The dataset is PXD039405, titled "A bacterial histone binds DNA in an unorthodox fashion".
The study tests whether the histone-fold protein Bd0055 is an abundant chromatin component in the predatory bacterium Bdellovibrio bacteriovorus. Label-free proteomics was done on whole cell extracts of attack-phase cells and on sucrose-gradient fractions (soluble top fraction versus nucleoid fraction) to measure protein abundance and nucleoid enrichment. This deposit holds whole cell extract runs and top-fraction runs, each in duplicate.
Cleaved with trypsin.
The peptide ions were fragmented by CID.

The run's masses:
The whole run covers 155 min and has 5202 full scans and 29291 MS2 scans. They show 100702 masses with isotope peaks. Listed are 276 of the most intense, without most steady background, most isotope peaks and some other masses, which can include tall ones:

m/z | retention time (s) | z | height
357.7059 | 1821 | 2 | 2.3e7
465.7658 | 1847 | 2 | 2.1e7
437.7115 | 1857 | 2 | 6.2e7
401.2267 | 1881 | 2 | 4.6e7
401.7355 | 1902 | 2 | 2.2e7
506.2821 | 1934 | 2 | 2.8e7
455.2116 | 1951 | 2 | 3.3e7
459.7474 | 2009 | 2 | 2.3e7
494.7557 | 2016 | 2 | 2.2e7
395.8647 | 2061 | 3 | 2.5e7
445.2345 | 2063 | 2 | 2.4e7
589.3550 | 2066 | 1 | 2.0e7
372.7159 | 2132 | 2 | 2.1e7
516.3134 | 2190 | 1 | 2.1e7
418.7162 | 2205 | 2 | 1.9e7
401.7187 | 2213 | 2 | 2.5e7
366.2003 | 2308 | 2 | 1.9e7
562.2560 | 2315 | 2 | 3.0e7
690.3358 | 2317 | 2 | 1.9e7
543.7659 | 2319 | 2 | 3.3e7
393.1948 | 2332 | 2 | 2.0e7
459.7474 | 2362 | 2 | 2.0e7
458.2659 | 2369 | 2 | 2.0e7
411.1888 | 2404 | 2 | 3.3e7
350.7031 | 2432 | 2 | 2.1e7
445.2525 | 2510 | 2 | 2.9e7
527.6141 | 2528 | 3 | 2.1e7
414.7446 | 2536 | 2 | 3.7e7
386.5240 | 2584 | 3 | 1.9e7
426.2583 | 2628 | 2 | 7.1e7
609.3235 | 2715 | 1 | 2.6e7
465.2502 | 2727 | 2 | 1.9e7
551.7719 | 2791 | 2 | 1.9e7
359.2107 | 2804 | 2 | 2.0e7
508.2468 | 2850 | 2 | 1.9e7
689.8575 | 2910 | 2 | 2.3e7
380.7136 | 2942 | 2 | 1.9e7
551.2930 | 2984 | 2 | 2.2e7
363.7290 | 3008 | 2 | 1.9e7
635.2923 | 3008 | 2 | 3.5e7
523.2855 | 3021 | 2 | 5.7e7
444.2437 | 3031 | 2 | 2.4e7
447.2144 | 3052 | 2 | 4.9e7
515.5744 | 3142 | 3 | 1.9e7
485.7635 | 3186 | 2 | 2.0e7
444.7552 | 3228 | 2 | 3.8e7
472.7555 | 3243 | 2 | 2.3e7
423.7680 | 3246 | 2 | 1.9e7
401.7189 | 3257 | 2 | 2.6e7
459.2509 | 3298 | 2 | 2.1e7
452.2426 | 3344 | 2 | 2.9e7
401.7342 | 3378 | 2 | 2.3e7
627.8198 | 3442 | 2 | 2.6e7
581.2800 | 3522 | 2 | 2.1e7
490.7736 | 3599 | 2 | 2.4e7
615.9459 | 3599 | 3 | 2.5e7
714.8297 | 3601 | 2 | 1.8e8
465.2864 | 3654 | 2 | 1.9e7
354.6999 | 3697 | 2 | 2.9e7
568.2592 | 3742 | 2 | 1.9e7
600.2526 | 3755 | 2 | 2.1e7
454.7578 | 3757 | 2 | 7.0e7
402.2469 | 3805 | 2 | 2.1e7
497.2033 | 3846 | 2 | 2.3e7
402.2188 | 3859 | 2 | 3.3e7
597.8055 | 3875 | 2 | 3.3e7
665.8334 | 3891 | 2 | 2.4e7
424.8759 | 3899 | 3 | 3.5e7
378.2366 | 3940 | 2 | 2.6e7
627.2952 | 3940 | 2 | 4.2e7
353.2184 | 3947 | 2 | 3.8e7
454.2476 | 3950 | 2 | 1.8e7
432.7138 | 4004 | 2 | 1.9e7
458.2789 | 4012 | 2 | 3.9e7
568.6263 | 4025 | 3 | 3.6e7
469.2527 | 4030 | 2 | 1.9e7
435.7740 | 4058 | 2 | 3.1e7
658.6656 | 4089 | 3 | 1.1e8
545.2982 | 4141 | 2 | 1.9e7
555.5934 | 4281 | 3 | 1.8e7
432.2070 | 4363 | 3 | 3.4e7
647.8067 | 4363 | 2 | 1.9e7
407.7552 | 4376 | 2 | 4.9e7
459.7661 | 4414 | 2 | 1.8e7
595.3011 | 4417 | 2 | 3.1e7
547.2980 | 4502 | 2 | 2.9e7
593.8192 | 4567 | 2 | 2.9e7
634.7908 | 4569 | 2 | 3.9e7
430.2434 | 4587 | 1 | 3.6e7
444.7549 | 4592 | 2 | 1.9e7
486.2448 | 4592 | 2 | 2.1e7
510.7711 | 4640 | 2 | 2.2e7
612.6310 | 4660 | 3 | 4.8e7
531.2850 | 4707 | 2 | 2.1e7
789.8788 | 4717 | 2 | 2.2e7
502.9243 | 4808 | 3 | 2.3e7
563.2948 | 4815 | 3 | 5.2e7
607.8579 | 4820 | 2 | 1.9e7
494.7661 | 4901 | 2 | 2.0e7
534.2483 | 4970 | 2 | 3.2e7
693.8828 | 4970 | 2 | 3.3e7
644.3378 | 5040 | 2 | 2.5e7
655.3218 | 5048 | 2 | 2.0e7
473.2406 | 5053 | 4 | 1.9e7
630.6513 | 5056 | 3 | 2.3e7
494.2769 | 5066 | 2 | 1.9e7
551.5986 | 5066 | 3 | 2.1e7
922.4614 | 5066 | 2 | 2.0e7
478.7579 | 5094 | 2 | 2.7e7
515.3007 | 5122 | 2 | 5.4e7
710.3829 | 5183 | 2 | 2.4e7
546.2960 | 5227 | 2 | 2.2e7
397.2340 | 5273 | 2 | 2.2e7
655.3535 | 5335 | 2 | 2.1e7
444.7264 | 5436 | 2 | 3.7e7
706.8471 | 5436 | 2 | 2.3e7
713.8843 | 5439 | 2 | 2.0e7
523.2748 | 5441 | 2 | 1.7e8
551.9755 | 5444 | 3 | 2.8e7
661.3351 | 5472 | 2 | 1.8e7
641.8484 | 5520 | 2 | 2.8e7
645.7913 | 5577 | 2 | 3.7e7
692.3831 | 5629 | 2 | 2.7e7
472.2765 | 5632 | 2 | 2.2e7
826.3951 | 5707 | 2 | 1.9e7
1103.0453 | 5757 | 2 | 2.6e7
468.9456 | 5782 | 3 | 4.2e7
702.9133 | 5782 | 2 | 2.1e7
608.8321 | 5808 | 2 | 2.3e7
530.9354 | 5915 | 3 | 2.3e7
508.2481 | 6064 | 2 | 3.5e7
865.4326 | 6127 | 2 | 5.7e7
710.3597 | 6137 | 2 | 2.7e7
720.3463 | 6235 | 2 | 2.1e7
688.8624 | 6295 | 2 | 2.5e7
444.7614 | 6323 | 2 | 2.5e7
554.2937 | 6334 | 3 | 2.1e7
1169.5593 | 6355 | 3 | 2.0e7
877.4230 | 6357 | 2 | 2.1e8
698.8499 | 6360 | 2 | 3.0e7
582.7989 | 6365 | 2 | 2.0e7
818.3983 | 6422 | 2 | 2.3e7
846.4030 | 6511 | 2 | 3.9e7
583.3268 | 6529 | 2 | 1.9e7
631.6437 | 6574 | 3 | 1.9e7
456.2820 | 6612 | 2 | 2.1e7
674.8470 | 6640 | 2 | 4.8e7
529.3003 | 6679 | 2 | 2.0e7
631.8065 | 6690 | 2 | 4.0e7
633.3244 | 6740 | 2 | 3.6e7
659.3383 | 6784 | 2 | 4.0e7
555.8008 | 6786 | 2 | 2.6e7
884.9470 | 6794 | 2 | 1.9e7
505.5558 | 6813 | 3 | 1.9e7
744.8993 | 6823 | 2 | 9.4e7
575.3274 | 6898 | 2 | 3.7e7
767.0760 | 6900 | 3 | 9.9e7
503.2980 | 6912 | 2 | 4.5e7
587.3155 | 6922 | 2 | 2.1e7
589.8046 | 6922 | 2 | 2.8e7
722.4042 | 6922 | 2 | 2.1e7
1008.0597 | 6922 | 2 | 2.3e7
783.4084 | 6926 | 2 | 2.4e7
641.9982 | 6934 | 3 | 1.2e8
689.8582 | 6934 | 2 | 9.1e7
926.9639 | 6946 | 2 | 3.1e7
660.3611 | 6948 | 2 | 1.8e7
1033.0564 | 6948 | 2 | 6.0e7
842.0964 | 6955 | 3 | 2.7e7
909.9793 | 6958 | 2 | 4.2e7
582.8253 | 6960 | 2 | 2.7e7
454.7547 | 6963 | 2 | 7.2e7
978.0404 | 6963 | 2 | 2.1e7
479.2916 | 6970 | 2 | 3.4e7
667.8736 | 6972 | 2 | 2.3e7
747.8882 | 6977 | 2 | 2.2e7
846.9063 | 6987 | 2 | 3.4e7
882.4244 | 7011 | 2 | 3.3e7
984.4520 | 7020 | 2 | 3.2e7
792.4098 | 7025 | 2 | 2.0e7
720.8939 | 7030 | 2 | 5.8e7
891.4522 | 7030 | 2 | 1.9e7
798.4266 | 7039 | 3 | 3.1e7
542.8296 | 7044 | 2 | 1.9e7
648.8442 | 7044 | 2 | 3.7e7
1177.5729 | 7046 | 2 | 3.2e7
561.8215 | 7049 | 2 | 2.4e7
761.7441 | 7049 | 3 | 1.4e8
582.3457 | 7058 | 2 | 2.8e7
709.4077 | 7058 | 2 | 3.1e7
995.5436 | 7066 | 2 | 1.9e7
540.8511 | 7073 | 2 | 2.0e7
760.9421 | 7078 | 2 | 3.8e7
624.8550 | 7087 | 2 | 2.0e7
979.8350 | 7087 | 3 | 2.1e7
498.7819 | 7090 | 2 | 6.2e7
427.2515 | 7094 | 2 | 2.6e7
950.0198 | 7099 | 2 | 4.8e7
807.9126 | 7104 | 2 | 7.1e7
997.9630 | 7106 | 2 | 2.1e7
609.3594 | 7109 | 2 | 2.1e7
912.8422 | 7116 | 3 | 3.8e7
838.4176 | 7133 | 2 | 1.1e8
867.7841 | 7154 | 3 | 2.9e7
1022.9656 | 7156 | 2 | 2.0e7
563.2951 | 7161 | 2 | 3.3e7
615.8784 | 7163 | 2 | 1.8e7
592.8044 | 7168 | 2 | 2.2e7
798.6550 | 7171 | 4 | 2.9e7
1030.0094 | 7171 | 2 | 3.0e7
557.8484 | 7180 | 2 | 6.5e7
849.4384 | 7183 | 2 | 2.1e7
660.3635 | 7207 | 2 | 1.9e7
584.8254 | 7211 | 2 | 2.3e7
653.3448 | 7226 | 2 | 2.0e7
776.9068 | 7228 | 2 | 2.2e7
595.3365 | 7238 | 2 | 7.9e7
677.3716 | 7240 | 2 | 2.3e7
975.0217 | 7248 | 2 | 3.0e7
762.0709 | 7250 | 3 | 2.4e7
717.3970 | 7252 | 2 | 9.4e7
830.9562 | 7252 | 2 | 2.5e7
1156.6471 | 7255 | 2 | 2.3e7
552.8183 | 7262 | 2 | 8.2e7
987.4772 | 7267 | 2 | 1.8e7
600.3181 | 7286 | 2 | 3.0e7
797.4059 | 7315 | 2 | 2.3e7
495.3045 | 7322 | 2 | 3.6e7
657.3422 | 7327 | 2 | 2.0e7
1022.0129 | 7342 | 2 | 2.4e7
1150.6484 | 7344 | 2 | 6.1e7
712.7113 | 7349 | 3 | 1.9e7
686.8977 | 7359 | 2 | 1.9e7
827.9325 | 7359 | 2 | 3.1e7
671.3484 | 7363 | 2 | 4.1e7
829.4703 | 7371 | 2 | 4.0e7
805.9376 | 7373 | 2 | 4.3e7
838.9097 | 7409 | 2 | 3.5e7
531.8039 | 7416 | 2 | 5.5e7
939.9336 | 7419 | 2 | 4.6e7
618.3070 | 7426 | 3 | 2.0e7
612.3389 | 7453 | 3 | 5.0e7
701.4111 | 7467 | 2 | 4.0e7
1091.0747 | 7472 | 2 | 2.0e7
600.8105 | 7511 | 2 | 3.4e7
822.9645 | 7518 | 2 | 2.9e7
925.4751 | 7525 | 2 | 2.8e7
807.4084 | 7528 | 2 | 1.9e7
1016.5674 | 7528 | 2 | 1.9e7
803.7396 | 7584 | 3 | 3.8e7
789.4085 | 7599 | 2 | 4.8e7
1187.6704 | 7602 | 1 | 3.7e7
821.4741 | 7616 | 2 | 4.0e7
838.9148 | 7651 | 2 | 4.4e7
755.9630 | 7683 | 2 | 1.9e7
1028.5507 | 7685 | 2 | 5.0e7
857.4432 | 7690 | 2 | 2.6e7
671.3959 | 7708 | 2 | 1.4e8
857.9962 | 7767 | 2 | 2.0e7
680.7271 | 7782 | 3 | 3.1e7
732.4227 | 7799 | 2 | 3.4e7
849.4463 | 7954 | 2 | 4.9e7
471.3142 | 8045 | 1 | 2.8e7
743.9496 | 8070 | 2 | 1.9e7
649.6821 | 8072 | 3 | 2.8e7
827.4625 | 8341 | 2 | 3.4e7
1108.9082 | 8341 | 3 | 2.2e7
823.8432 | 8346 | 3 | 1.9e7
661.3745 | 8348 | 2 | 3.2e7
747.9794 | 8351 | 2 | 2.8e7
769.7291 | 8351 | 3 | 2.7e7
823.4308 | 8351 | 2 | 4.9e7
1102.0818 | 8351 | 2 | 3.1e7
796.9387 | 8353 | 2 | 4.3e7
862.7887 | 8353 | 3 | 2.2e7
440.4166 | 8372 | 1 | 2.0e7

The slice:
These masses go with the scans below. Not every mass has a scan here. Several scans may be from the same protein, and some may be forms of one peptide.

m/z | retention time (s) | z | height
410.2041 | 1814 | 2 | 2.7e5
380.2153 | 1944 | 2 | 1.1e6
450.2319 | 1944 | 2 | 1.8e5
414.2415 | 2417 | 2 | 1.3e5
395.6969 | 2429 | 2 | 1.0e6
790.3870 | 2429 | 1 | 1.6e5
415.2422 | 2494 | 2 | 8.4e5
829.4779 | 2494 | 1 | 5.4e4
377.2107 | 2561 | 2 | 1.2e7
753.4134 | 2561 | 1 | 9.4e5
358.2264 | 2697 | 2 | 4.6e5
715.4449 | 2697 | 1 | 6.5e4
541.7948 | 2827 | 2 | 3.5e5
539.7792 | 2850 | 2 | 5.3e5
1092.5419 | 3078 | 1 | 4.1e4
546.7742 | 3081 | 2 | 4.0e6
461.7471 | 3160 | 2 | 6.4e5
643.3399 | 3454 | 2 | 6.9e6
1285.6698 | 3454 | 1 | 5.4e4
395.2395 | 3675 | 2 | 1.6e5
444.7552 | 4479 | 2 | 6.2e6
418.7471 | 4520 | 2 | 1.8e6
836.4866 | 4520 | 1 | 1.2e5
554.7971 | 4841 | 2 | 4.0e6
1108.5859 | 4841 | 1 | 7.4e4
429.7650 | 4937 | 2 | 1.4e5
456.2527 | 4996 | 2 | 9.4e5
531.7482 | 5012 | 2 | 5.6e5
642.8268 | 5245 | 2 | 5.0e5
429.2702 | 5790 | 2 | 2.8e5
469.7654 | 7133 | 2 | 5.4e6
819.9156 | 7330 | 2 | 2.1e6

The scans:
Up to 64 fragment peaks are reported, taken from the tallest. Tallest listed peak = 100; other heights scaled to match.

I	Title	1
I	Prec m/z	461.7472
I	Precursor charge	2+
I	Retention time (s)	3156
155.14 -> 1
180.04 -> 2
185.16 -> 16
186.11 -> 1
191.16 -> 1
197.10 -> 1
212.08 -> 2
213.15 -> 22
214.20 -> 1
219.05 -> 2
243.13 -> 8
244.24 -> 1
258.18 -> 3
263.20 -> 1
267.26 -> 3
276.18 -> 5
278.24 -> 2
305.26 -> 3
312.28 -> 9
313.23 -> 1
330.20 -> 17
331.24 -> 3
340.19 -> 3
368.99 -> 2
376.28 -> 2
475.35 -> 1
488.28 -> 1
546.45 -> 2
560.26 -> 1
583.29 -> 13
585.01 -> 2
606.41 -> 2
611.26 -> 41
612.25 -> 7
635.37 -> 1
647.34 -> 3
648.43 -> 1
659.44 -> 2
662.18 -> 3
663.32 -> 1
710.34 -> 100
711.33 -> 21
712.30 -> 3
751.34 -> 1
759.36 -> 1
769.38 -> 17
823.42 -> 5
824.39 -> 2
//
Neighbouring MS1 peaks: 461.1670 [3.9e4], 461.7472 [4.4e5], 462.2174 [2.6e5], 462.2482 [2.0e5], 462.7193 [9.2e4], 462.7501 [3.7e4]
Ions assigned: 611.26 (y5), 710.34 (y6 +V), 823.42 (y7 +L), 647.34 (b6), 185.16 (a2), 711.33 (y6 13C)
Leading candidate: VLVYGDEK (0.99)
Protein: Peptidase, M16 family (Bd1078, Q6MNZ4)

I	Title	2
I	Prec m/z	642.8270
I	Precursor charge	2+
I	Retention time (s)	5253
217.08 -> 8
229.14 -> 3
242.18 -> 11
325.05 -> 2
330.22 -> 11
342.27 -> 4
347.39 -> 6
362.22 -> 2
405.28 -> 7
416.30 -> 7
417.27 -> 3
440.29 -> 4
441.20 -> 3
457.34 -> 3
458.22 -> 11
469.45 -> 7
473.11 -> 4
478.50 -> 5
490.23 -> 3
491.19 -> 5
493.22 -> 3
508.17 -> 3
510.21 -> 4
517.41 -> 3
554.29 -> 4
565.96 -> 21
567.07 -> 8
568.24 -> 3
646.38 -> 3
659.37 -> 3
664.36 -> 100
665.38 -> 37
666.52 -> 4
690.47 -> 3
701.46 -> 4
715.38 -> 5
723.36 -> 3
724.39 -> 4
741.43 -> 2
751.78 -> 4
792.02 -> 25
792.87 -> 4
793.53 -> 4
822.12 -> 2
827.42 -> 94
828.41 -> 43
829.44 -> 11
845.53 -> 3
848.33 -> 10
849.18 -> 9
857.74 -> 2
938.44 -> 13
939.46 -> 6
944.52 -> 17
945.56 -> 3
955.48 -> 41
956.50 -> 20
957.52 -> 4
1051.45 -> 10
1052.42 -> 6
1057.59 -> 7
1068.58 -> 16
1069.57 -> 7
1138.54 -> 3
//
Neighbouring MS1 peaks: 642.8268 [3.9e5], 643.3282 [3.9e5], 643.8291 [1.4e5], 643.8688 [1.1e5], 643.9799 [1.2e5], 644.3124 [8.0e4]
Ions assigned: 664.36 (y6), 827.42 (y7 +Y), 955.48 (y8 +Q), 1068.58 (y9 +I), 217.08 (b2 +SE), 458.22 (b4 +IQ), 938.44 (b8), 1138.54 (b10 +LS), 646.38 (y6-H2O), 441.20 (b4-NH3), 956.50 (y8 13C), 957.52 (y8 13C2), 1069.57 (y9 13C)
Leading candidate: SEIQYPGYLSK (0.99)
Protein: Uncharacterized protein (Bd2680, Q6MJT8)

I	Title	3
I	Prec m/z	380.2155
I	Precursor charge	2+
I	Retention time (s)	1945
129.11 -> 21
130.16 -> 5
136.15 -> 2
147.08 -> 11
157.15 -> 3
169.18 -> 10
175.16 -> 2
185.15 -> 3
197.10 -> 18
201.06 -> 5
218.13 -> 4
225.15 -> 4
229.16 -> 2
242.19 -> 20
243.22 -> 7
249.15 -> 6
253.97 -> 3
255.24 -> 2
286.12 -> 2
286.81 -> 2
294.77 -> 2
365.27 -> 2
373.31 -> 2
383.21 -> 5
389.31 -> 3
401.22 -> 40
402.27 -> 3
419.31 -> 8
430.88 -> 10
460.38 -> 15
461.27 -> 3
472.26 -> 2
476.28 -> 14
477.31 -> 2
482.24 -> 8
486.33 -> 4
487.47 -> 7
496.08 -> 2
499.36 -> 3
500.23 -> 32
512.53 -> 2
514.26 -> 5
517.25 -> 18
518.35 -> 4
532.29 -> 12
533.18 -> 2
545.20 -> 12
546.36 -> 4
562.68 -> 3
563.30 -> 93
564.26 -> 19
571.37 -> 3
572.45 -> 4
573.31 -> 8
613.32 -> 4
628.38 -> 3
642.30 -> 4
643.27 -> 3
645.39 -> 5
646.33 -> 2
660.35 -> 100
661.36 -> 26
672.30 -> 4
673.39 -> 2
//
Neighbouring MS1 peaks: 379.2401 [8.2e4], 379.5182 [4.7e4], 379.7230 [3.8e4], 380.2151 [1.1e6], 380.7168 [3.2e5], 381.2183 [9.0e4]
Ions assigned: 563.30 (y5), 660.35 (y6 +P), 500.23 (b5), 613.32 (b6 +L), 242.19 (y2-H2O), 661.36 (y6 13C)
Leading candidate: VPSSELK (0.80); VPSTEVK (0.15)
The fragments do not clearly separate these candidates.
Protein: Phenylalanine--tRNA ligase beta subunit (pheT, Q6MMJ1), if the peptide is right

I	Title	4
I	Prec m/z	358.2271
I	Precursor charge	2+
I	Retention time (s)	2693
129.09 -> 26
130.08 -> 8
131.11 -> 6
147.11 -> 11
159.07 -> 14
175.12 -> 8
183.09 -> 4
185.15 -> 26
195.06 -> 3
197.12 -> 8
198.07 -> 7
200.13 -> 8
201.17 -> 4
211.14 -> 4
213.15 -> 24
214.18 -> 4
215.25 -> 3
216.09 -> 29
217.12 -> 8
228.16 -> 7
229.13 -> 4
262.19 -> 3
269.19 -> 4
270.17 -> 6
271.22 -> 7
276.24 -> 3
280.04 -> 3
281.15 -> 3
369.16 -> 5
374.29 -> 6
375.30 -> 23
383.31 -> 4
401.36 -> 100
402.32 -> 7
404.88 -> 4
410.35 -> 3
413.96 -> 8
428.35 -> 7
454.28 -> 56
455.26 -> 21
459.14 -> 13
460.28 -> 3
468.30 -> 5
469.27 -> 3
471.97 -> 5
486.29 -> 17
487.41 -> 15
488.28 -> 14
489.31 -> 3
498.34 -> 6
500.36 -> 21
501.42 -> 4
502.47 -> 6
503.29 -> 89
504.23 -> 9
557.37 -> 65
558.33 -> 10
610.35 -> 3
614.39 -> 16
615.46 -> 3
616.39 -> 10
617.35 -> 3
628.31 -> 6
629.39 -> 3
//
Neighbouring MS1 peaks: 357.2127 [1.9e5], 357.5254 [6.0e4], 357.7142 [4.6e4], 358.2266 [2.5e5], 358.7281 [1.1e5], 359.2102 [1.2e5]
Ions assigned: 175.12 (y1 +R), 500.36 (y4 +VIL), 557.37 (y5 +G), 614.39 (y6 +G), 159.07 (b2 +TG), 216.09 (b3 +G)
Leading candidate: TGGVILR (0.99)
Protein: Lipoprotein (Bd0050, Q6MRM5)

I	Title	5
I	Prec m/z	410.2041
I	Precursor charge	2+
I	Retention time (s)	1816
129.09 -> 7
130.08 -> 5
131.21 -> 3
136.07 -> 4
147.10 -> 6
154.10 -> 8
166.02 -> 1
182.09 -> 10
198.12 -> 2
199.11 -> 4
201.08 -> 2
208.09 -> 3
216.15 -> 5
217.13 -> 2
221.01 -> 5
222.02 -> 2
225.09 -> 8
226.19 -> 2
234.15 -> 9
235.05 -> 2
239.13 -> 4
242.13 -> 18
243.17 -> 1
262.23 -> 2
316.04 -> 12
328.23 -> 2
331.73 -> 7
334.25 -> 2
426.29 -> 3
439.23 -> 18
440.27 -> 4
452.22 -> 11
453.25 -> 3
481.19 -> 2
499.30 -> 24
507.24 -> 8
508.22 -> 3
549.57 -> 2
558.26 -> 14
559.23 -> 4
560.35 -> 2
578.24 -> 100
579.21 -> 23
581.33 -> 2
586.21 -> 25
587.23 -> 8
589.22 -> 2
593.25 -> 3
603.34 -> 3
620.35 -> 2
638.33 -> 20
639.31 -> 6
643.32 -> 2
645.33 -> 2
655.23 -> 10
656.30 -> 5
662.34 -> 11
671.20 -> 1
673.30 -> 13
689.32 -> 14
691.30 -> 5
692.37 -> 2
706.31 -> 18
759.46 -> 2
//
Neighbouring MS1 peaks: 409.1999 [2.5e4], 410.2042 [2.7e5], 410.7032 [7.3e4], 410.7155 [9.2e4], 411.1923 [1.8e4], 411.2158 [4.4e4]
Ions assigned: 507.24 (y4), 578.24 (y5 +A), 706.31 (y6 +Q), 558.26 (b5), 673.30 (b6 +D), 689.32 (y6-NH3)
Leading candidate: IQANMDK (0.80); something unlisted (0.20)
Protein: Peptide chain release factor 3 (prfC, Q6ML87), if the peptide is right

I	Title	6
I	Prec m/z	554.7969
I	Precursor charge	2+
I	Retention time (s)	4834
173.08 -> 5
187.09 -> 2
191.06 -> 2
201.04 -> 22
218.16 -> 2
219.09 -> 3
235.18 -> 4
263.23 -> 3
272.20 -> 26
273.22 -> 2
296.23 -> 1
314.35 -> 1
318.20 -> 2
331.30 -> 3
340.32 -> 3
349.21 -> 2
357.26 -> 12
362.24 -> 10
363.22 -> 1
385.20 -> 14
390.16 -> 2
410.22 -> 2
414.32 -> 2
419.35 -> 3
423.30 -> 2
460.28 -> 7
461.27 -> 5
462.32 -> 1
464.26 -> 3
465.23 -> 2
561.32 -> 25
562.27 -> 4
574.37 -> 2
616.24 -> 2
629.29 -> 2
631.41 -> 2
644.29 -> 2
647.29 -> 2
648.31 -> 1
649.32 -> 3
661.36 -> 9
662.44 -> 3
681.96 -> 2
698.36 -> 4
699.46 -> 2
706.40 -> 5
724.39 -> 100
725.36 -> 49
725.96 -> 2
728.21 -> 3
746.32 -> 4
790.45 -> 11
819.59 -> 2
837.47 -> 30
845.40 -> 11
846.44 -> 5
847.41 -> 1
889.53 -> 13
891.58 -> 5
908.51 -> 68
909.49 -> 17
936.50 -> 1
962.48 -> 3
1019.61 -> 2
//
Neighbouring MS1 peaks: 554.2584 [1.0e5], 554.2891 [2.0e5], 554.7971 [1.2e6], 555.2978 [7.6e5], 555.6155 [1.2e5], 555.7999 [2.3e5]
Ions assigned: 218.16 (y2 +AK), 460.28 (y4 +EI), 561.32 (y5 +T), 724.39 (y6 +Y), 837.47 (y7 +L), 908.51 (y8 +A), 385.20 (b4), 649.32 (b6 +YT), 962.48 (b9 +EIA), 706.40 (y6-H2O), 410.22 (y7-H2O++)
Leading candidate: AEALYTEIAK (0.99)
Protein: Uncharacterized protein (Bd2030, Q6MLI0)

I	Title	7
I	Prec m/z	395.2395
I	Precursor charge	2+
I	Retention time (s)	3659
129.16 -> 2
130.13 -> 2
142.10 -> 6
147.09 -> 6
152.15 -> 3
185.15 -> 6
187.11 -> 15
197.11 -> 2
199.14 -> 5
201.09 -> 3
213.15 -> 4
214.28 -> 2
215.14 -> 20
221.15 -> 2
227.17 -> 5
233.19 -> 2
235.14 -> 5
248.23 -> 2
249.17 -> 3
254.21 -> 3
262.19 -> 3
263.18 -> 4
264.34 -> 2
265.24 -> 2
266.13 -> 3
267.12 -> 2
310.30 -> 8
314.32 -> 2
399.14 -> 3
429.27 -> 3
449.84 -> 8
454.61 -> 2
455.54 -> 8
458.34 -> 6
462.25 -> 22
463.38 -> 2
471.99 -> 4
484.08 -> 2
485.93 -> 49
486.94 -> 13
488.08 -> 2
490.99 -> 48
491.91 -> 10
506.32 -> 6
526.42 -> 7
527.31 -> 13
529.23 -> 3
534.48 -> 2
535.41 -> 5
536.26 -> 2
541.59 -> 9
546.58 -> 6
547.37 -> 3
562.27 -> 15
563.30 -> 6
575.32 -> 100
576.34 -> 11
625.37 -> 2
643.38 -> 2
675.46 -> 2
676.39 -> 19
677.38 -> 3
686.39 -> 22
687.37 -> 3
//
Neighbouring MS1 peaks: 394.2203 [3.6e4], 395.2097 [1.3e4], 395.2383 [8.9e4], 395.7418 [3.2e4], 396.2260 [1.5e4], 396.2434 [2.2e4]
Ions assigned: 462.25 (y4), 676.39 (y6 +TI), 215.14 (b2 +LT), 429.27 (b4 +IT), 643.38 (b6 +VD), 625.37 (b6-H2O)
Leading candidate: LTITVDK (0.90)
Protein: ABC-type organic solvent resistance transport system substrate-bindin protein (Bd3803, Q6MGW6)

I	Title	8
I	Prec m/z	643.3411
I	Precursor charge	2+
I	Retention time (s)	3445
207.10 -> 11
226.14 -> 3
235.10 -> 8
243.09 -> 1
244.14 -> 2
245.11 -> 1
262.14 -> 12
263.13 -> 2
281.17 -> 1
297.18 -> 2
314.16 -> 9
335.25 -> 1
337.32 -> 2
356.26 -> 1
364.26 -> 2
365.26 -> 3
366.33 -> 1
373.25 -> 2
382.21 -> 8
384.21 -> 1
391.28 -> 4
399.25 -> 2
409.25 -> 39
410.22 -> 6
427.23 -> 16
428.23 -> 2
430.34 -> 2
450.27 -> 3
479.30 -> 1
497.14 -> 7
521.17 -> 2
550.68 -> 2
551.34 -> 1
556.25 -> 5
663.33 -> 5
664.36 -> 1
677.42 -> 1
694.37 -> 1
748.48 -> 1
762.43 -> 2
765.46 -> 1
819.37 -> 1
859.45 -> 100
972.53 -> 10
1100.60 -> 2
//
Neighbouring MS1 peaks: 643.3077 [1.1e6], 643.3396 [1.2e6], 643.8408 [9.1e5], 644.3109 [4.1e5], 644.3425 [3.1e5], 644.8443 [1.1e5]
Ions assigned: 663.33 (y7), 859.45 (y9 +PV), 972.53 (y10 +L), 1100.60 (y11 +Q), 427.23 (b4), 694.37 (b7 +PVA), 428.23 (b4 13C)
Leading candidate: ANQLPVAAADTSK (0.90)
Protein: Electron transfer flavoprotein subunit alpha (etfA, Q6MRQ3)

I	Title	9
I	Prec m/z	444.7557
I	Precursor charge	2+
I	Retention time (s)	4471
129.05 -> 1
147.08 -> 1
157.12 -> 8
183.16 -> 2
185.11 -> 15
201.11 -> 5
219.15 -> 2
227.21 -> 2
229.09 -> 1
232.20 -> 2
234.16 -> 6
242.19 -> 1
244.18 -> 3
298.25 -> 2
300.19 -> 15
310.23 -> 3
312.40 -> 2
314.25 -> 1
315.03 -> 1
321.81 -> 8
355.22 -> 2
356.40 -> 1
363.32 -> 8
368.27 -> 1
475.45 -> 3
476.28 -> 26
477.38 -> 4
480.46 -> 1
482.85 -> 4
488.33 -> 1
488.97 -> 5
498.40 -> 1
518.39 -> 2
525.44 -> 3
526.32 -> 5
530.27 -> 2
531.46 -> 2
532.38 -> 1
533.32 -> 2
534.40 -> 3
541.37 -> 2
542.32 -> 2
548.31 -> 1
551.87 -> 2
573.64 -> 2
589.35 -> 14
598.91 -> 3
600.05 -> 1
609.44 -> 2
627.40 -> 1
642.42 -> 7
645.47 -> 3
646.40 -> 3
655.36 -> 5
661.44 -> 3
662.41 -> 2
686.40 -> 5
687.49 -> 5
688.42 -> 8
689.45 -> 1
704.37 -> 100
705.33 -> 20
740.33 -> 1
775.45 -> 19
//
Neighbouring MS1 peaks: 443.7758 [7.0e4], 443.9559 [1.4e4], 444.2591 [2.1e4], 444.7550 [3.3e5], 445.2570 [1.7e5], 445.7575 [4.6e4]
Ions assigned: 476.28 (y4), 589.35 (y5 +I), 704.37 (y6 +D), 775.45 (y7 +A), 526.32 (b5), 655.36 (b6 +E), 686.40 (y6-H2O)
Leading candidate: LADILESK (0.99)
Protein: Fused isobutyryl-CoA mutase (icmF, Q6MLZ8)

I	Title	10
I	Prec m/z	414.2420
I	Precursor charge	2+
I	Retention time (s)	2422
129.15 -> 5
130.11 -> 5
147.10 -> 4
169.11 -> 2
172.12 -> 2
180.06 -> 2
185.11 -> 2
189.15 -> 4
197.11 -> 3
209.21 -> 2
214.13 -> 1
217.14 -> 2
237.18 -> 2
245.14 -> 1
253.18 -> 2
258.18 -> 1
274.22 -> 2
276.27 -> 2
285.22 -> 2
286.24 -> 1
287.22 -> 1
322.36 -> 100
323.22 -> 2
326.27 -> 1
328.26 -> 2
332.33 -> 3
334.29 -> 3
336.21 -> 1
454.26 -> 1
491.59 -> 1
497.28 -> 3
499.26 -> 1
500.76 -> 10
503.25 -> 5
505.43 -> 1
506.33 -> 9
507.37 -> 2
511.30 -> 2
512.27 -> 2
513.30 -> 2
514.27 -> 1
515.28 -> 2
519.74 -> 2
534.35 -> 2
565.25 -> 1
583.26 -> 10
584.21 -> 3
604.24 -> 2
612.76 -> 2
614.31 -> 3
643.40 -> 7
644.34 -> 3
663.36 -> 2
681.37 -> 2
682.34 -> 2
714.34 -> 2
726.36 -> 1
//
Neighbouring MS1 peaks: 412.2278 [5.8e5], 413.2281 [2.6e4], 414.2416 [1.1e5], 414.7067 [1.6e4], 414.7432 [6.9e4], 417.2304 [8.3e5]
Ions assigned: 506.33 (y4), 643.40 (y5 +H), 681.37 (b6), 663.36 (b6-H2O)
Leading candidate: SPHVIFK (0.90)
Protein: Putative acetyltransferase (Bd0589, Q6MQ91)

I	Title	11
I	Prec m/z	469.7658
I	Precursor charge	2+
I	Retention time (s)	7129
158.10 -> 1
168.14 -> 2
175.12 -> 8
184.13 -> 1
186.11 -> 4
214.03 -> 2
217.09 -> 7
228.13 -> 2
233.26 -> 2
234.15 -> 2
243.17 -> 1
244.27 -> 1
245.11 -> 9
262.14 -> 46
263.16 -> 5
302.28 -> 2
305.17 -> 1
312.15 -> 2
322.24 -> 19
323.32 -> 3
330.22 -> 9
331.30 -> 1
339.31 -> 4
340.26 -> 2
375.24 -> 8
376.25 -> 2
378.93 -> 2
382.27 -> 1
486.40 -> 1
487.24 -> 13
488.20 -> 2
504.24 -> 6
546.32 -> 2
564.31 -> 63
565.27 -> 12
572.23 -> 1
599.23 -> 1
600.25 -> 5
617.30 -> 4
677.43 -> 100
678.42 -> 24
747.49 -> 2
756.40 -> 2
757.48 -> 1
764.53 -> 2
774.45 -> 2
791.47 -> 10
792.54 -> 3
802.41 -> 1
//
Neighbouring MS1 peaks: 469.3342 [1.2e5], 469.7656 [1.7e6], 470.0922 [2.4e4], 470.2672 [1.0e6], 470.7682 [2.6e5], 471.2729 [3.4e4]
Ions assigned: no ion series assigned
Leading candidate: no peptide assigned

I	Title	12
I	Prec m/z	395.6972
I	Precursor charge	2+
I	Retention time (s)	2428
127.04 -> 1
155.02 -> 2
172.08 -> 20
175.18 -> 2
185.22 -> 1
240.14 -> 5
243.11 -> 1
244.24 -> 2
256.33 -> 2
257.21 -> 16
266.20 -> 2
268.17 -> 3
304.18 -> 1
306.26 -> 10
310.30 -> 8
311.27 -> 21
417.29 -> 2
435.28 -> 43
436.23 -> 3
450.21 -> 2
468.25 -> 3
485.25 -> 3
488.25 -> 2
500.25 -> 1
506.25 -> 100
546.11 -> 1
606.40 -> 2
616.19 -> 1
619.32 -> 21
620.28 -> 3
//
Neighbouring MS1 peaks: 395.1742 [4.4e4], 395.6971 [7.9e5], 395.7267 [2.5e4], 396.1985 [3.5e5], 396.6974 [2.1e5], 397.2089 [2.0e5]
Ions assigned: 506.25 (y4), 619.32 (y5 +I), 485.25 (b5), 488.25 (y4-H2O)
Leading candidate: GNIAEMR (0.98)
Protein: Protein translocase subunit SecA (secA, Q6MR29)

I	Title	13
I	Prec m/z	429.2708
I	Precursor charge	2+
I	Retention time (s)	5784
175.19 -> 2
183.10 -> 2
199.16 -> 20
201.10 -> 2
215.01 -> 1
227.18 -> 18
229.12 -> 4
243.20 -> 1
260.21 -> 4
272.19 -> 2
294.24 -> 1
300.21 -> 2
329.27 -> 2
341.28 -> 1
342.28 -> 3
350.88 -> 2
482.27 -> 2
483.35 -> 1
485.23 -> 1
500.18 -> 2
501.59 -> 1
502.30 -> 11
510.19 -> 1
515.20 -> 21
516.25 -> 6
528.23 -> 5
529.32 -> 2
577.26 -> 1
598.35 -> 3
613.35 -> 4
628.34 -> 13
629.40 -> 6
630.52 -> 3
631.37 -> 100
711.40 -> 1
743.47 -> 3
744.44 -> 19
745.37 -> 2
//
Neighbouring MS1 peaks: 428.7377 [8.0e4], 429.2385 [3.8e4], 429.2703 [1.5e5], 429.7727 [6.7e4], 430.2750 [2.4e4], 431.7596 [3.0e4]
Ions assigned: 502.30 (y4), 631.37 (y5 +E), 744.44 (y6 +L), 227.18 (b2 +IL), 598.35 (b5 +EIE), 613.35 (y5-H2O)
Leading candidate: ILEIELK (0.98)
Protein: Heptosyltransferase (Bd2366, Q6MKM2)

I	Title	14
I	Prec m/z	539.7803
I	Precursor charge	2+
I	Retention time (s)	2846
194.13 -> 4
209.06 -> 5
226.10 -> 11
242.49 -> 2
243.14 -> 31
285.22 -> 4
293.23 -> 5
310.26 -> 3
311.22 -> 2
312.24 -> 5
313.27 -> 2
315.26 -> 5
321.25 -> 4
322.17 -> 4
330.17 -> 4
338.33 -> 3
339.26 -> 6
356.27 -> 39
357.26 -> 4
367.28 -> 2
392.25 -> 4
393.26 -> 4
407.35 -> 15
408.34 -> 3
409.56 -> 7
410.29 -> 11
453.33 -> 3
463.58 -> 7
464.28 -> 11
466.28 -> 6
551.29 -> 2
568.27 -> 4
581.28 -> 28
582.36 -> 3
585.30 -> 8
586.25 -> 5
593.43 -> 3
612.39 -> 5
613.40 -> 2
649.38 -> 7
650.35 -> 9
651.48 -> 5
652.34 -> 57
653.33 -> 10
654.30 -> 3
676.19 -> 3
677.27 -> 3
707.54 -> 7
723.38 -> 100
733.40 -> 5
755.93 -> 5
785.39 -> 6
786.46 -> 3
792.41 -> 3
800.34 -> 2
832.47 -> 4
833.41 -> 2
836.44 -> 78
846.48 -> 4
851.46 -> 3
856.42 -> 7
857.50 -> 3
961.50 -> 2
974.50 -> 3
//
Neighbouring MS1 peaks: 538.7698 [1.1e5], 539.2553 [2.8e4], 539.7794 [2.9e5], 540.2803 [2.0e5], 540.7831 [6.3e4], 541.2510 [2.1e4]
Ions assigned: 581.28 (y5), 652.34 (y6 +A), 723.38 (y7 +A), 836.44 (y8 +L), 585.30 (b6), 568.27 (b6-NH3), 654.30 (b7-H2O), 653.33 (y6 13C)
Leading candidate: NQLAASSPYK (0.95)
Protein: Succinate-semialdehyde dehydrogenase (NADP+) (gabD, Q6MLS9)

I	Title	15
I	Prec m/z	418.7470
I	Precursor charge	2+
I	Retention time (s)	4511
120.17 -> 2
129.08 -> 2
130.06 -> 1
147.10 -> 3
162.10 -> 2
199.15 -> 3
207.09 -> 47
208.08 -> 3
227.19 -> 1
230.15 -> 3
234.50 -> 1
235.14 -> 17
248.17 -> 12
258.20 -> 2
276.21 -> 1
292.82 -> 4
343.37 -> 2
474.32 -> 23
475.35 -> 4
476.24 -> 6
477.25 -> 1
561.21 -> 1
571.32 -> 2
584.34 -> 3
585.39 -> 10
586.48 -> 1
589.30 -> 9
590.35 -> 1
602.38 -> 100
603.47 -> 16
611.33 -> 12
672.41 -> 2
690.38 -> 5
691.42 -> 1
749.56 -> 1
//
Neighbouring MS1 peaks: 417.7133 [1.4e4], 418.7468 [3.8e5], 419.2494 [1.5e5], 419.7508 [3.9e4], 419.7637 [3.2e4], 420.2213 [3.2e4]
Ions assigned: 248.17 (y2 +TK), 474.32 (y4 +IL), 602.38 (y5 +Q), 476.24 (b4), 690.38 (b6 +LT), 230.15 (y2-H2O), 571.32 (b5-H2O), 477.25 (b4 13C)
Leading candidate: SFQILTK (0.99)
Protein: Lysine--tRNA ligase (lysS, Q6MKP9)

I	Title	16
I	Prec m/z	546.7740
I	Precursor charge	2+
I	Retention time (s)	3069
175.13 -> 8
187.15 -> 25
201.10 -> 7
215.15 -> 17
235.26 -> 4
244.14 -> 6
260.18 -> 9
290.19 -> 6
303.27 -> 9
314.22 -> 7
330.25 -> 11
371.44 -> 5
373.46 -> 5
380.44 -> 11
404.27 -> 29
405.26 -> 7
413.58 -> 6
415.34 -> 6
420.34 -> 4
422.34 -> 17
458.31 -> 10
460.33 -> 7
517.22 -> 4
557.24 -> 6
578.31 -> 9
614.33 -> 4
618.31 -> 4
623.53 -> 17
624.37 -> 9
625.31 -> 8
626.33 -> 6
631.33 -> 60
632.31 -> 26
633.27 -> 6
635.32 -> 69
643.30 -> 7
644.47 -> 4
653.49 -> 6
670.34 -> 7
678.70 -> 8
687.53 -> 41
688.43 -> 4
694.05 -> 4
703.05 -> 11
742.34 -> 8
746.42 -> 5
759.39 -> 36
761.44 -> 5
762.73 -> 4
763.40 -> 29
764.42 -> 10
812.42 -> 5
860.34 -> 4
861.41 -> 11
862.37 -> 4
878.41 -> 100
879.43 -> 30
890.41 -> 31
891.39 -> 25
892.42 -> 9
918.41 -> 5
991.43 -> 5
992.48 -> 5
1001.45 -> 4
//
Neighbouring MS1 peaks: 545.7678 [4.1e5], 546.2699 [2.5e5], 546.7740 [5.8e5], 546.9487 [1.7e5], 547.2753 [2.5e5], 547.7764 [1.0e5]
Ions assigned: 175.13 (y1 +R), 578.31 (y4 +QFQ), 635.32 (y5 +G), 763.40 (y6 +Q), 878.41 (y7 +D), 215.15 (b2 +TL), 643.30 (b6), 918.41 (b8 +FQ), 618.31 (y5-NH3), 861.41 (y7-NH3), 625.31 (b6-H2O), 764.42 (y6 13C)
Leading candidate: TLDQGQFQR (0.99)
Protein: PhoH-like ATPase (phoH, Q6MPT0)

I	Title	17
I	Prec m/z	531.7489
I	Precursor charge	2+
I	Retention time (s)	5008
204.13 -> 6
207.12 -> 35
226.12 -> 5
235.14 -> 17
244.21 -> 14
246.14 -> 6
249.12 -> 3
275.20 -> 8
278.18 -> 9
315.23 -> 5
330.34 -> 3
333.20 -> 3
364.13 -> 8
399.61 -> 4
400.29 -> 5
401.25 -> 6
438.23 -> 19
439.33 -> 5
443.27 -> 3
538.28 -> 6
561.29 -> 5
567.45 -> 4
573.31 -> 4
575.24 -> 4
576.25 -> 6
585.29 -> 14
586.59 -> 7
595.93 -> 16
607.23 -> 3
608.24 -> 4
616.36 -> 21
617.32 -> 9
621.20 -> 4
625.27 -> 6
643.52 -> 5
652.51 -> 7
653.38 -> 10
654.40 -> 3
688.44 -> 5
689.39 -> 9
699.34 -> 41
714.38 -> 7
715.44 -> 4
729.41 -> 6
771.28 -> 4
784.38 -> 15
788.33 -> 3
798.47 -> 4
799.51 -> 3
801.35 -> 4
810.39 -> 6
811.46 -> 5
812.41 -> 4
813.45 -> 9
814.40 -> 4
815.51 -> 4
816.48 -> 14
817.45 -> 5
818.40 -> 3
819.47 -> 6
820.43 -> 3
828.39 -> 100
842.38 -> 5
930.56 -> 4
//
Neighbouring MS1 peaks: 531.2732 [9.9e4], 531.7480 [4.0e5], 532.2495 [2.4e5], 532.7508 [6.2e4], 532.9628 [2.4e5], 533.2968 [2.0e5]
Ions assigned: 204.13 (y2 +GK), 438.23 (y4 +YA), 585.29 (y5 +F), 699.34 (y6 +N), 828.39 (y7 +E), 625.27 (b5), 788.33 (b6 +Y), 810.39 (y7-H2O), 607.23 (b5-H2O), 608.24 (b5-NH3), 771.28 (b6-NH3), 207.12 (a2)
Leading candidate: SFENFYAGK (0.99)
Protein: Lipoate-protein ligase A (lplA, P60809)

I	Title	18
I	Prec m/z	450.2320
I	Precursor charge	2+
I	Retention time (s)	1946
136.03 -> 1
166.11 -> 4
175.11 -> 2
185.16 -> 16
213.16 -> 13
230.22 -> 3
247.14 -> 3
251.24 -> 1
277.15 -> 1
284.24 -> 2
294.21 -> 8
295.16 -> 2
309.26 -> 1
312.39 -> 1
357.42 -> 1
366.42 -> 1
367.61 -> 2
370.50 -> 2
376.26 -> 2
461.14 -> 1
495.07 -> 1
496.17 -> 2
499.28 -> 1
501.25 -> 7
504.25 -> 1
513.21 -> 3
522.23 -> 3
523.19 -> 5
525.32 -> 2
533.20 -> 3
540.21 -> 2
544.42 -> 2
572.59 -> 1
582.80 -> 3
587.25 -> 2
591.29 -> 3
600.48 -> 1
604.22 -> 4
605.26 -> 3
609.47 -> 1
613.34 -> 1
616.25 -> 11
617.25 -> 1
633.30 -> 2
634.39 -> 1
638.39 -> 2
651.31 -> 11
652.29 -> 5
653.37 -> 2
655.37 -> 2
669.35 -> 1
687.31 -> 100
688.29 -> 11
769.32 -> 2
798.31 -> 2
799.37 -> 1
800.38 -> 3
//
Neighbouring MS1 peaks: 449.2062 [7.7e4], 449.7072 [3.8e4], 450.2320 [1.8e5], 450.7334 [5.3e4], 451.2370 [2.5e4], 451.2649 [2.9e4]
Ions assigned: 175.11 (y1 +R), 501.25 (y4 +NPD), 616.25 (y5 +D), 687.31 (y6 +A), 800.38 (y7 +I), 213.16 (b2 +VI), 185.16 (a2), 617.25 (y5 13C)
Leading candidate: VIADNPDR (0.98)
Protein: Adenylate cyclase (cyaK, Q6MJX6)

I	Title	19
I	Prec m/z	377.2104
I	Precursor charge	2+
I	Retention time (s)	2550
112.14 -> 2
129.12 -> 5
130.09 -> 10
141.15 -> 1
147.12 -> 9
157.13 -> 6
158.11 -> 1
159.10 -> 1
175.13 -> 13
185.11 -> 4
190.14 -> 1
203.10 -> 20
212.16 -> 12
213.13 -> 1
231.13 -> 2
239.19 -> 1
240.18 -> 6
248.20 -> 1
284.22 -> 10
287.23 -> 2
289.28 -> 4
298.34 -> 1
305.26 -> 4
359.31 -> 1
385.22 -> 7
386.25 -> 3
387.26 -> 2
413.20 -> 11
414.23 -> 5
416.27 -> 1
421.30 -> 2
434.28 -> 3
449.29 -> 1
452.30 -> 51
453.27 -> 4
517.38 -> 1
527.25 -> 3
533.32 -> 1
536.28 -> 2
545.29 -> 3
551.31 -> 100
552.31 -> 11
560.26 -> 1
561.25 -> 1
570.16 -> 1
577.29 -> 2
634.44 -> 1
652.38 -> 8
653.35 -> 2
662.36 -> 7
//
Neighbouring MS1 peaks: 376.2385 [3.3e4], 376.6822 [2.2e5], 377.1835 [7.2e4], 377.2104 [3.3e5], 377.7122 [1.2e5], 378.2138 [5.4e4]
Ions assigned: 551.31 (y5), 652.38 (y6 +T), 203.10 (b2 +TT), 231.13 (y2-NH3), 533.32 (y5-H2O)
Leading candidate: TTVFGTK (0.90)
Protein: Flagellin (fliC1, Q5W1M9)

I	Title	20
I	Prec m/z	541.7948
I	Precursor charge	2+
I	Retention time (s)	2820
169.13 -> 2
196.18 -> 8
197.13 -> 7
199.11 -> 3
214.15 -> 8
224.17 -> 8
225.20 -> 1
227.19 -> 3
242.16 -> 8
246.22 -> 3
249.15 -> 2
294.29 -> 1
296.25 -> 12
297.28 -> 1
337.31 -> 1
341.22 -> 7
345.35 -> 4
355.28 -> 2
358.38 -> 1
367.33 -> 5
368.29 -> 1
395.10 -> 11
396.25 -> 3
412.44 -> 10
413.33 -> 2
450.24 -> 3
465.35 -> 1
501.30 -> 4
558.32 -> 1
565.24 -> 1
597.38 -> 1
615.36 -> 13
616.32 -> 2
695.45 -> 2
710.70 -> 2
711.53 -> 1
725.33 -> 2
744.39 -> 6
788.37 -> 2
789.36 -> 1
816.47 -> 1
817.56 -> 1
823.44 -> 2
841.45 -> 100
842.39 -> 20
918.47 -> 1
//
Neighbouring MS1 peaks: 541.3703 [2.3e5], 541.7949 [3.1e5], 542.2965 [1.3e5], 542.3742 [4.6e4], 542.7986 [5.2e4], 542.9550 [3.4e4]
Ions assigned: 501.30 (y5), 615.36 (y6 +N), 744.39 (y7 +E), 841.45 (y8 +P), 823.44 (y8-H2O), 450.24 (b4-H2O), 565.24 (b5-NH3), 918.47 (b9-H2O), 214.15 (a2)
Leading candidate: QIPENPGTVK (0.90)
Protein: GTPase Der (engA, Q6MLR3)

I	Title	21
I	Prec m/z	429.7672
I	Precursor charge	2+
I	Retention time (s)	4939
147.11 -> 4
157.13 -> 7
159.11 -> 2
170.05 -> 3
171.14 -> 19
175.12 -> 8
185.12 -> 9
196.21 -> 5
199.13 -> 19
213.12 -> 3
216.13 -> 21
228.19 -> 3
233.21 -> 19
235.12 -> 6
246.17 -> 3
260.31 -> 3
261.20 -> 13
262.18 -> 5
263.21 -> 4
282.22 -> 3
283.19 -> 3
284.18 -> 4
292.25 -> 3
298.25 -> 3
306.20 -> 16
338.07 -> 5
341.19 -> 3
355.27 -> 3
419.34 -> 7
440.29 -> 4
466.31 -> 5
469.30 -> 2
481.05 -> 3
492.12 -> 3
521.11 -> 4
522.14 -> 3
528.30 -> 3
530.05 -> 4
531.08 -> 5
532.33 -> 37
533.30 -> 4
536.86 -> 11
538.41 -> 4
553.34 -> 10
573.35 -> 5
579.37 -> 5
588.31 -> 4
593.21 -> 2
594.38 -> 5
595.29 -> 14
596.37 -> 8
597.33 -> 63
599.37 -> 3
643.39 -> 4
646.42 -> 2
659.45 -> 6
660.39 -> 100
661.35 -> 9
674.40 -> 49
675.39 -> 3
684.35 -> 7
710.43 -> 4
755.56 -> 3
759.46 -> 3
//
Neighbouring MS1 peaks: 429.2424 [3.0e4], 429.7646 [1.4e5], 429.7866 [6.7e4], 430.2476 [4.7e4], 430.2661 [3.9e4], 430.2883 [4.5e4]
Ions assigned: 175.12 (y1 +R), 532.33 (y4 +LLM), 660.39 (y5 +Q), 759.46 (y6 +V), 440.29 (b4)
Leading candidate: VVQLLMR (0.90)
Protein: Signal transduction protein (Bd1971, Q6MLN6)

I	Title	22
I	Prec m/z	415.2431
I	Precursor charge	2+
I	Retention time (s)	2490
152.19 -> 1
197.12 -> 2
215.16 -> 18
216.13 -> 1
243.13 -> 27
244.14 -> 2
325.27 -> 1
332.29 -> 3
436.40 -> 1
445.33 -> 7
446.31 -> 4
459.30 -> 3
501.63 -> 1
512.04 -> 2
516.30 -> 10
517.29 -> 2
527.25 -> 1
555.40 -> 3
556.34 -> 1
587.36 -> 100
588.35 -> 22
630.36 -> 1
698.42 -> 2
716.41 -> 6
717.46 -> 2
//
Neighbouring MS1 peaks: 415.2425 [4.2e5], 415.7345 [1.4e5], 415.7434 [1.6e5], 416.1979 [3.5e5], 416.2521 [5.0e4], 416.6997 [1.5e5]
Ions assigned: 516.30 (y5), 587.36 (y6 +A), 716.41 (y7 +E), 243.13 (b2 +LE)
Leading candidate: LEAAINAK (0.90)
Protein: Aspartate aminotransferase (aspC, Q6MQ59)

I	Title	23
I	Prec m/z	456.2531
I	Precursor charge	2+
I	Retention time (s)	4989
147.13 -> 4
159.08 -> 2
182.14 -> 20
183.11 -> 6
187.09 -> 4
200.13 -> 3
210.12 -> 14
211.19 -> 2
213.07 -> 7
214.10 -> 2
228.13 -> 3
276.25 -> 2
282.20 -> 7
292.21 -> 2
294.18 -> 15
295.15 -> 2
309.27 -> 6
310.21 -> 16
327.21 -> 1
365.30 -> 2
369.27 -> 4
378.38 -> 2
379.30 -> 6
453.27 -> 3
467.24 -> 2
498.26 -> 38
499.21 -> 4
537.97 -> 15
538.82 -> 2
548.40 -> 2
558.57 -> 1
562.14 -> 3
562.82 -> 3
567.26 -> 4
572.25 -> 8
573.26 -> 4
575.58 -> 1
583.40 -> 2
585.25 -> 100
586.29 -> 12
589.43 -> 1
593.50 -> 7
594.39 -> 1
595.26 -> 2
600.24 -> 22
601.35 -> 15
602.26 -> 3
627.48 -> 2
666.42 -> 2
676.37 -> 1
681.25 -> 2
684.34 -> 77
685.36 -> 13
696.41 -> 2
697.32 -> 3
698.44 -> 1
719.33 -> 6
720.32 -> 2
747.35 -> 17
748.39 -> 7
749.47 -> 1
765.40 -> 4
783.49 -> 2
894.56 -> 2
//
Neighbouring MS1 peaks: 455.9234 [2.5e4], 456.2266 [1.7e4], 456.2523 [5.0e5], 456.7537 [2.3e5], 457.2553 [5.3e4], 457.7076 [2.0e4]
Ions assigned: 294.18 (y2 +FK), 498.26 (y4 +GF), 684.34 (y6 +VS), 228.13 (b2 +QV), 327.21 (b3 +V), 765.40 (b7), 210.12 (b2-H2O), 747.35 (b7-H2O), 748.39 (b7-NH3), 685.36 (y6 13C)
Leading candidate: QVVSGFFK (0.99)
Protein: Two-component response regulator (Bd2402, Q6MKI8)

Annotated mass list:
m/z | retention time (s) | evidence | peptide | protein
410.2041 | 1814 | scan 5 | IQANMDK (uncertain) | prfC, if the peptide is right
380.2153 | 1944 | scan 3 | VPSSELK (uncertain) | pheT, if the peptide is right
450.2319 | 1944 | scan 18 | VIADNPDR | cyaK
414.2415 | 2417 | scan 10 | SPHVIFK | Putative acetyltransferase (Q6MQ91)
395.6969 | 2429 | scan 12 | GNIAEMR | secA
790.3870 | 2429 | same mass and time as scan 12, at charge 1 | GNIAEMR | secA
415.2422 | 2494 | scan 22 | LEAAINAK | aspC
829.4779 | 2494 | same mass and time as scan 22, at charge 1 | LEAAINAK | aspC
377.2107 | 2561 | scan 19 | TTVFGTK | fliC1
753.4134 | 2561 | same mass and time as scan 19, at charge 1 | TTVFGTK | fliC1
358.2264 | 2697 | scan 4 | TGGVILR | Lipoprotein (Q6MRM5)
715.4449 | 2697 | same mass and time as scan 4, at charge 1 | TGGVILR | Lipoprotein (Q6MRM5)
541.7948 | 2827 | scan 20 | QIPENPGTVK | engA
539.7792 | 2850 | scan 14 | NQLAASSPYK | gabD
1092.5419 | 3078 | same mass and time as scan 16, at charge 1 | TLDQGQFQR | phoH
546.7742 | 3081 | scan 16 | TLDQGQFQR | phoH
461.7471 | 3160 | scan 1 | VLVYGDEK | Peptidase, M16 family (Q6MNZ4)
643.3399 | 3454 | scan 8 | ANQLPVAAADTSK | etfA
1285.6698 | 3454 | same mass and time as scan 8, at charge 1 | ANQLPVAAADTSK | etfA
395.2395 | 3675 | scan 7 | LTITVDK | ABC-type organic solvent resistance transport system substrate-bindin protein (Q6MGW6)
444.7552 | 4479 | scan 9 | LADILESK | icmF
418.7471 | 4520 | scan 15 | SFQILTK | lysS
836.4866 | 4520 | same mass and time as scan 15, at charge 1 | SFQILTK | lysS
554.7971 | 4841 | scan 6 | AEALYTEIAK | Uncharacterized protein (Q6MLI0)
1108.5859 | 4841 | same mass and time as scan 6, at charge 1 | AEALYTEIAK | Uncharacterized protein (Q6MLI0)
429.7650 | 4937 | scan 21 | VVQLLMR | Signal transduction protein (Q6MLN6)
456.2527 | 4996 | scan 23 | QVVSGFFK | Two-component response regulator (Q6MKI8)
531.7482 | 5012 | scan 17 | SFENFYAGK | lplA
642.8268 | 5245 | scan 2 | SEIQYPGYLSK | Uncharacterized protein (Q6MJT8)
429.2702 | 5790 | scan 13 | ILEIELK | Heptosyltransferase (Q6MKM2)
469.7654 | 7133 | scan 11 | no label | -
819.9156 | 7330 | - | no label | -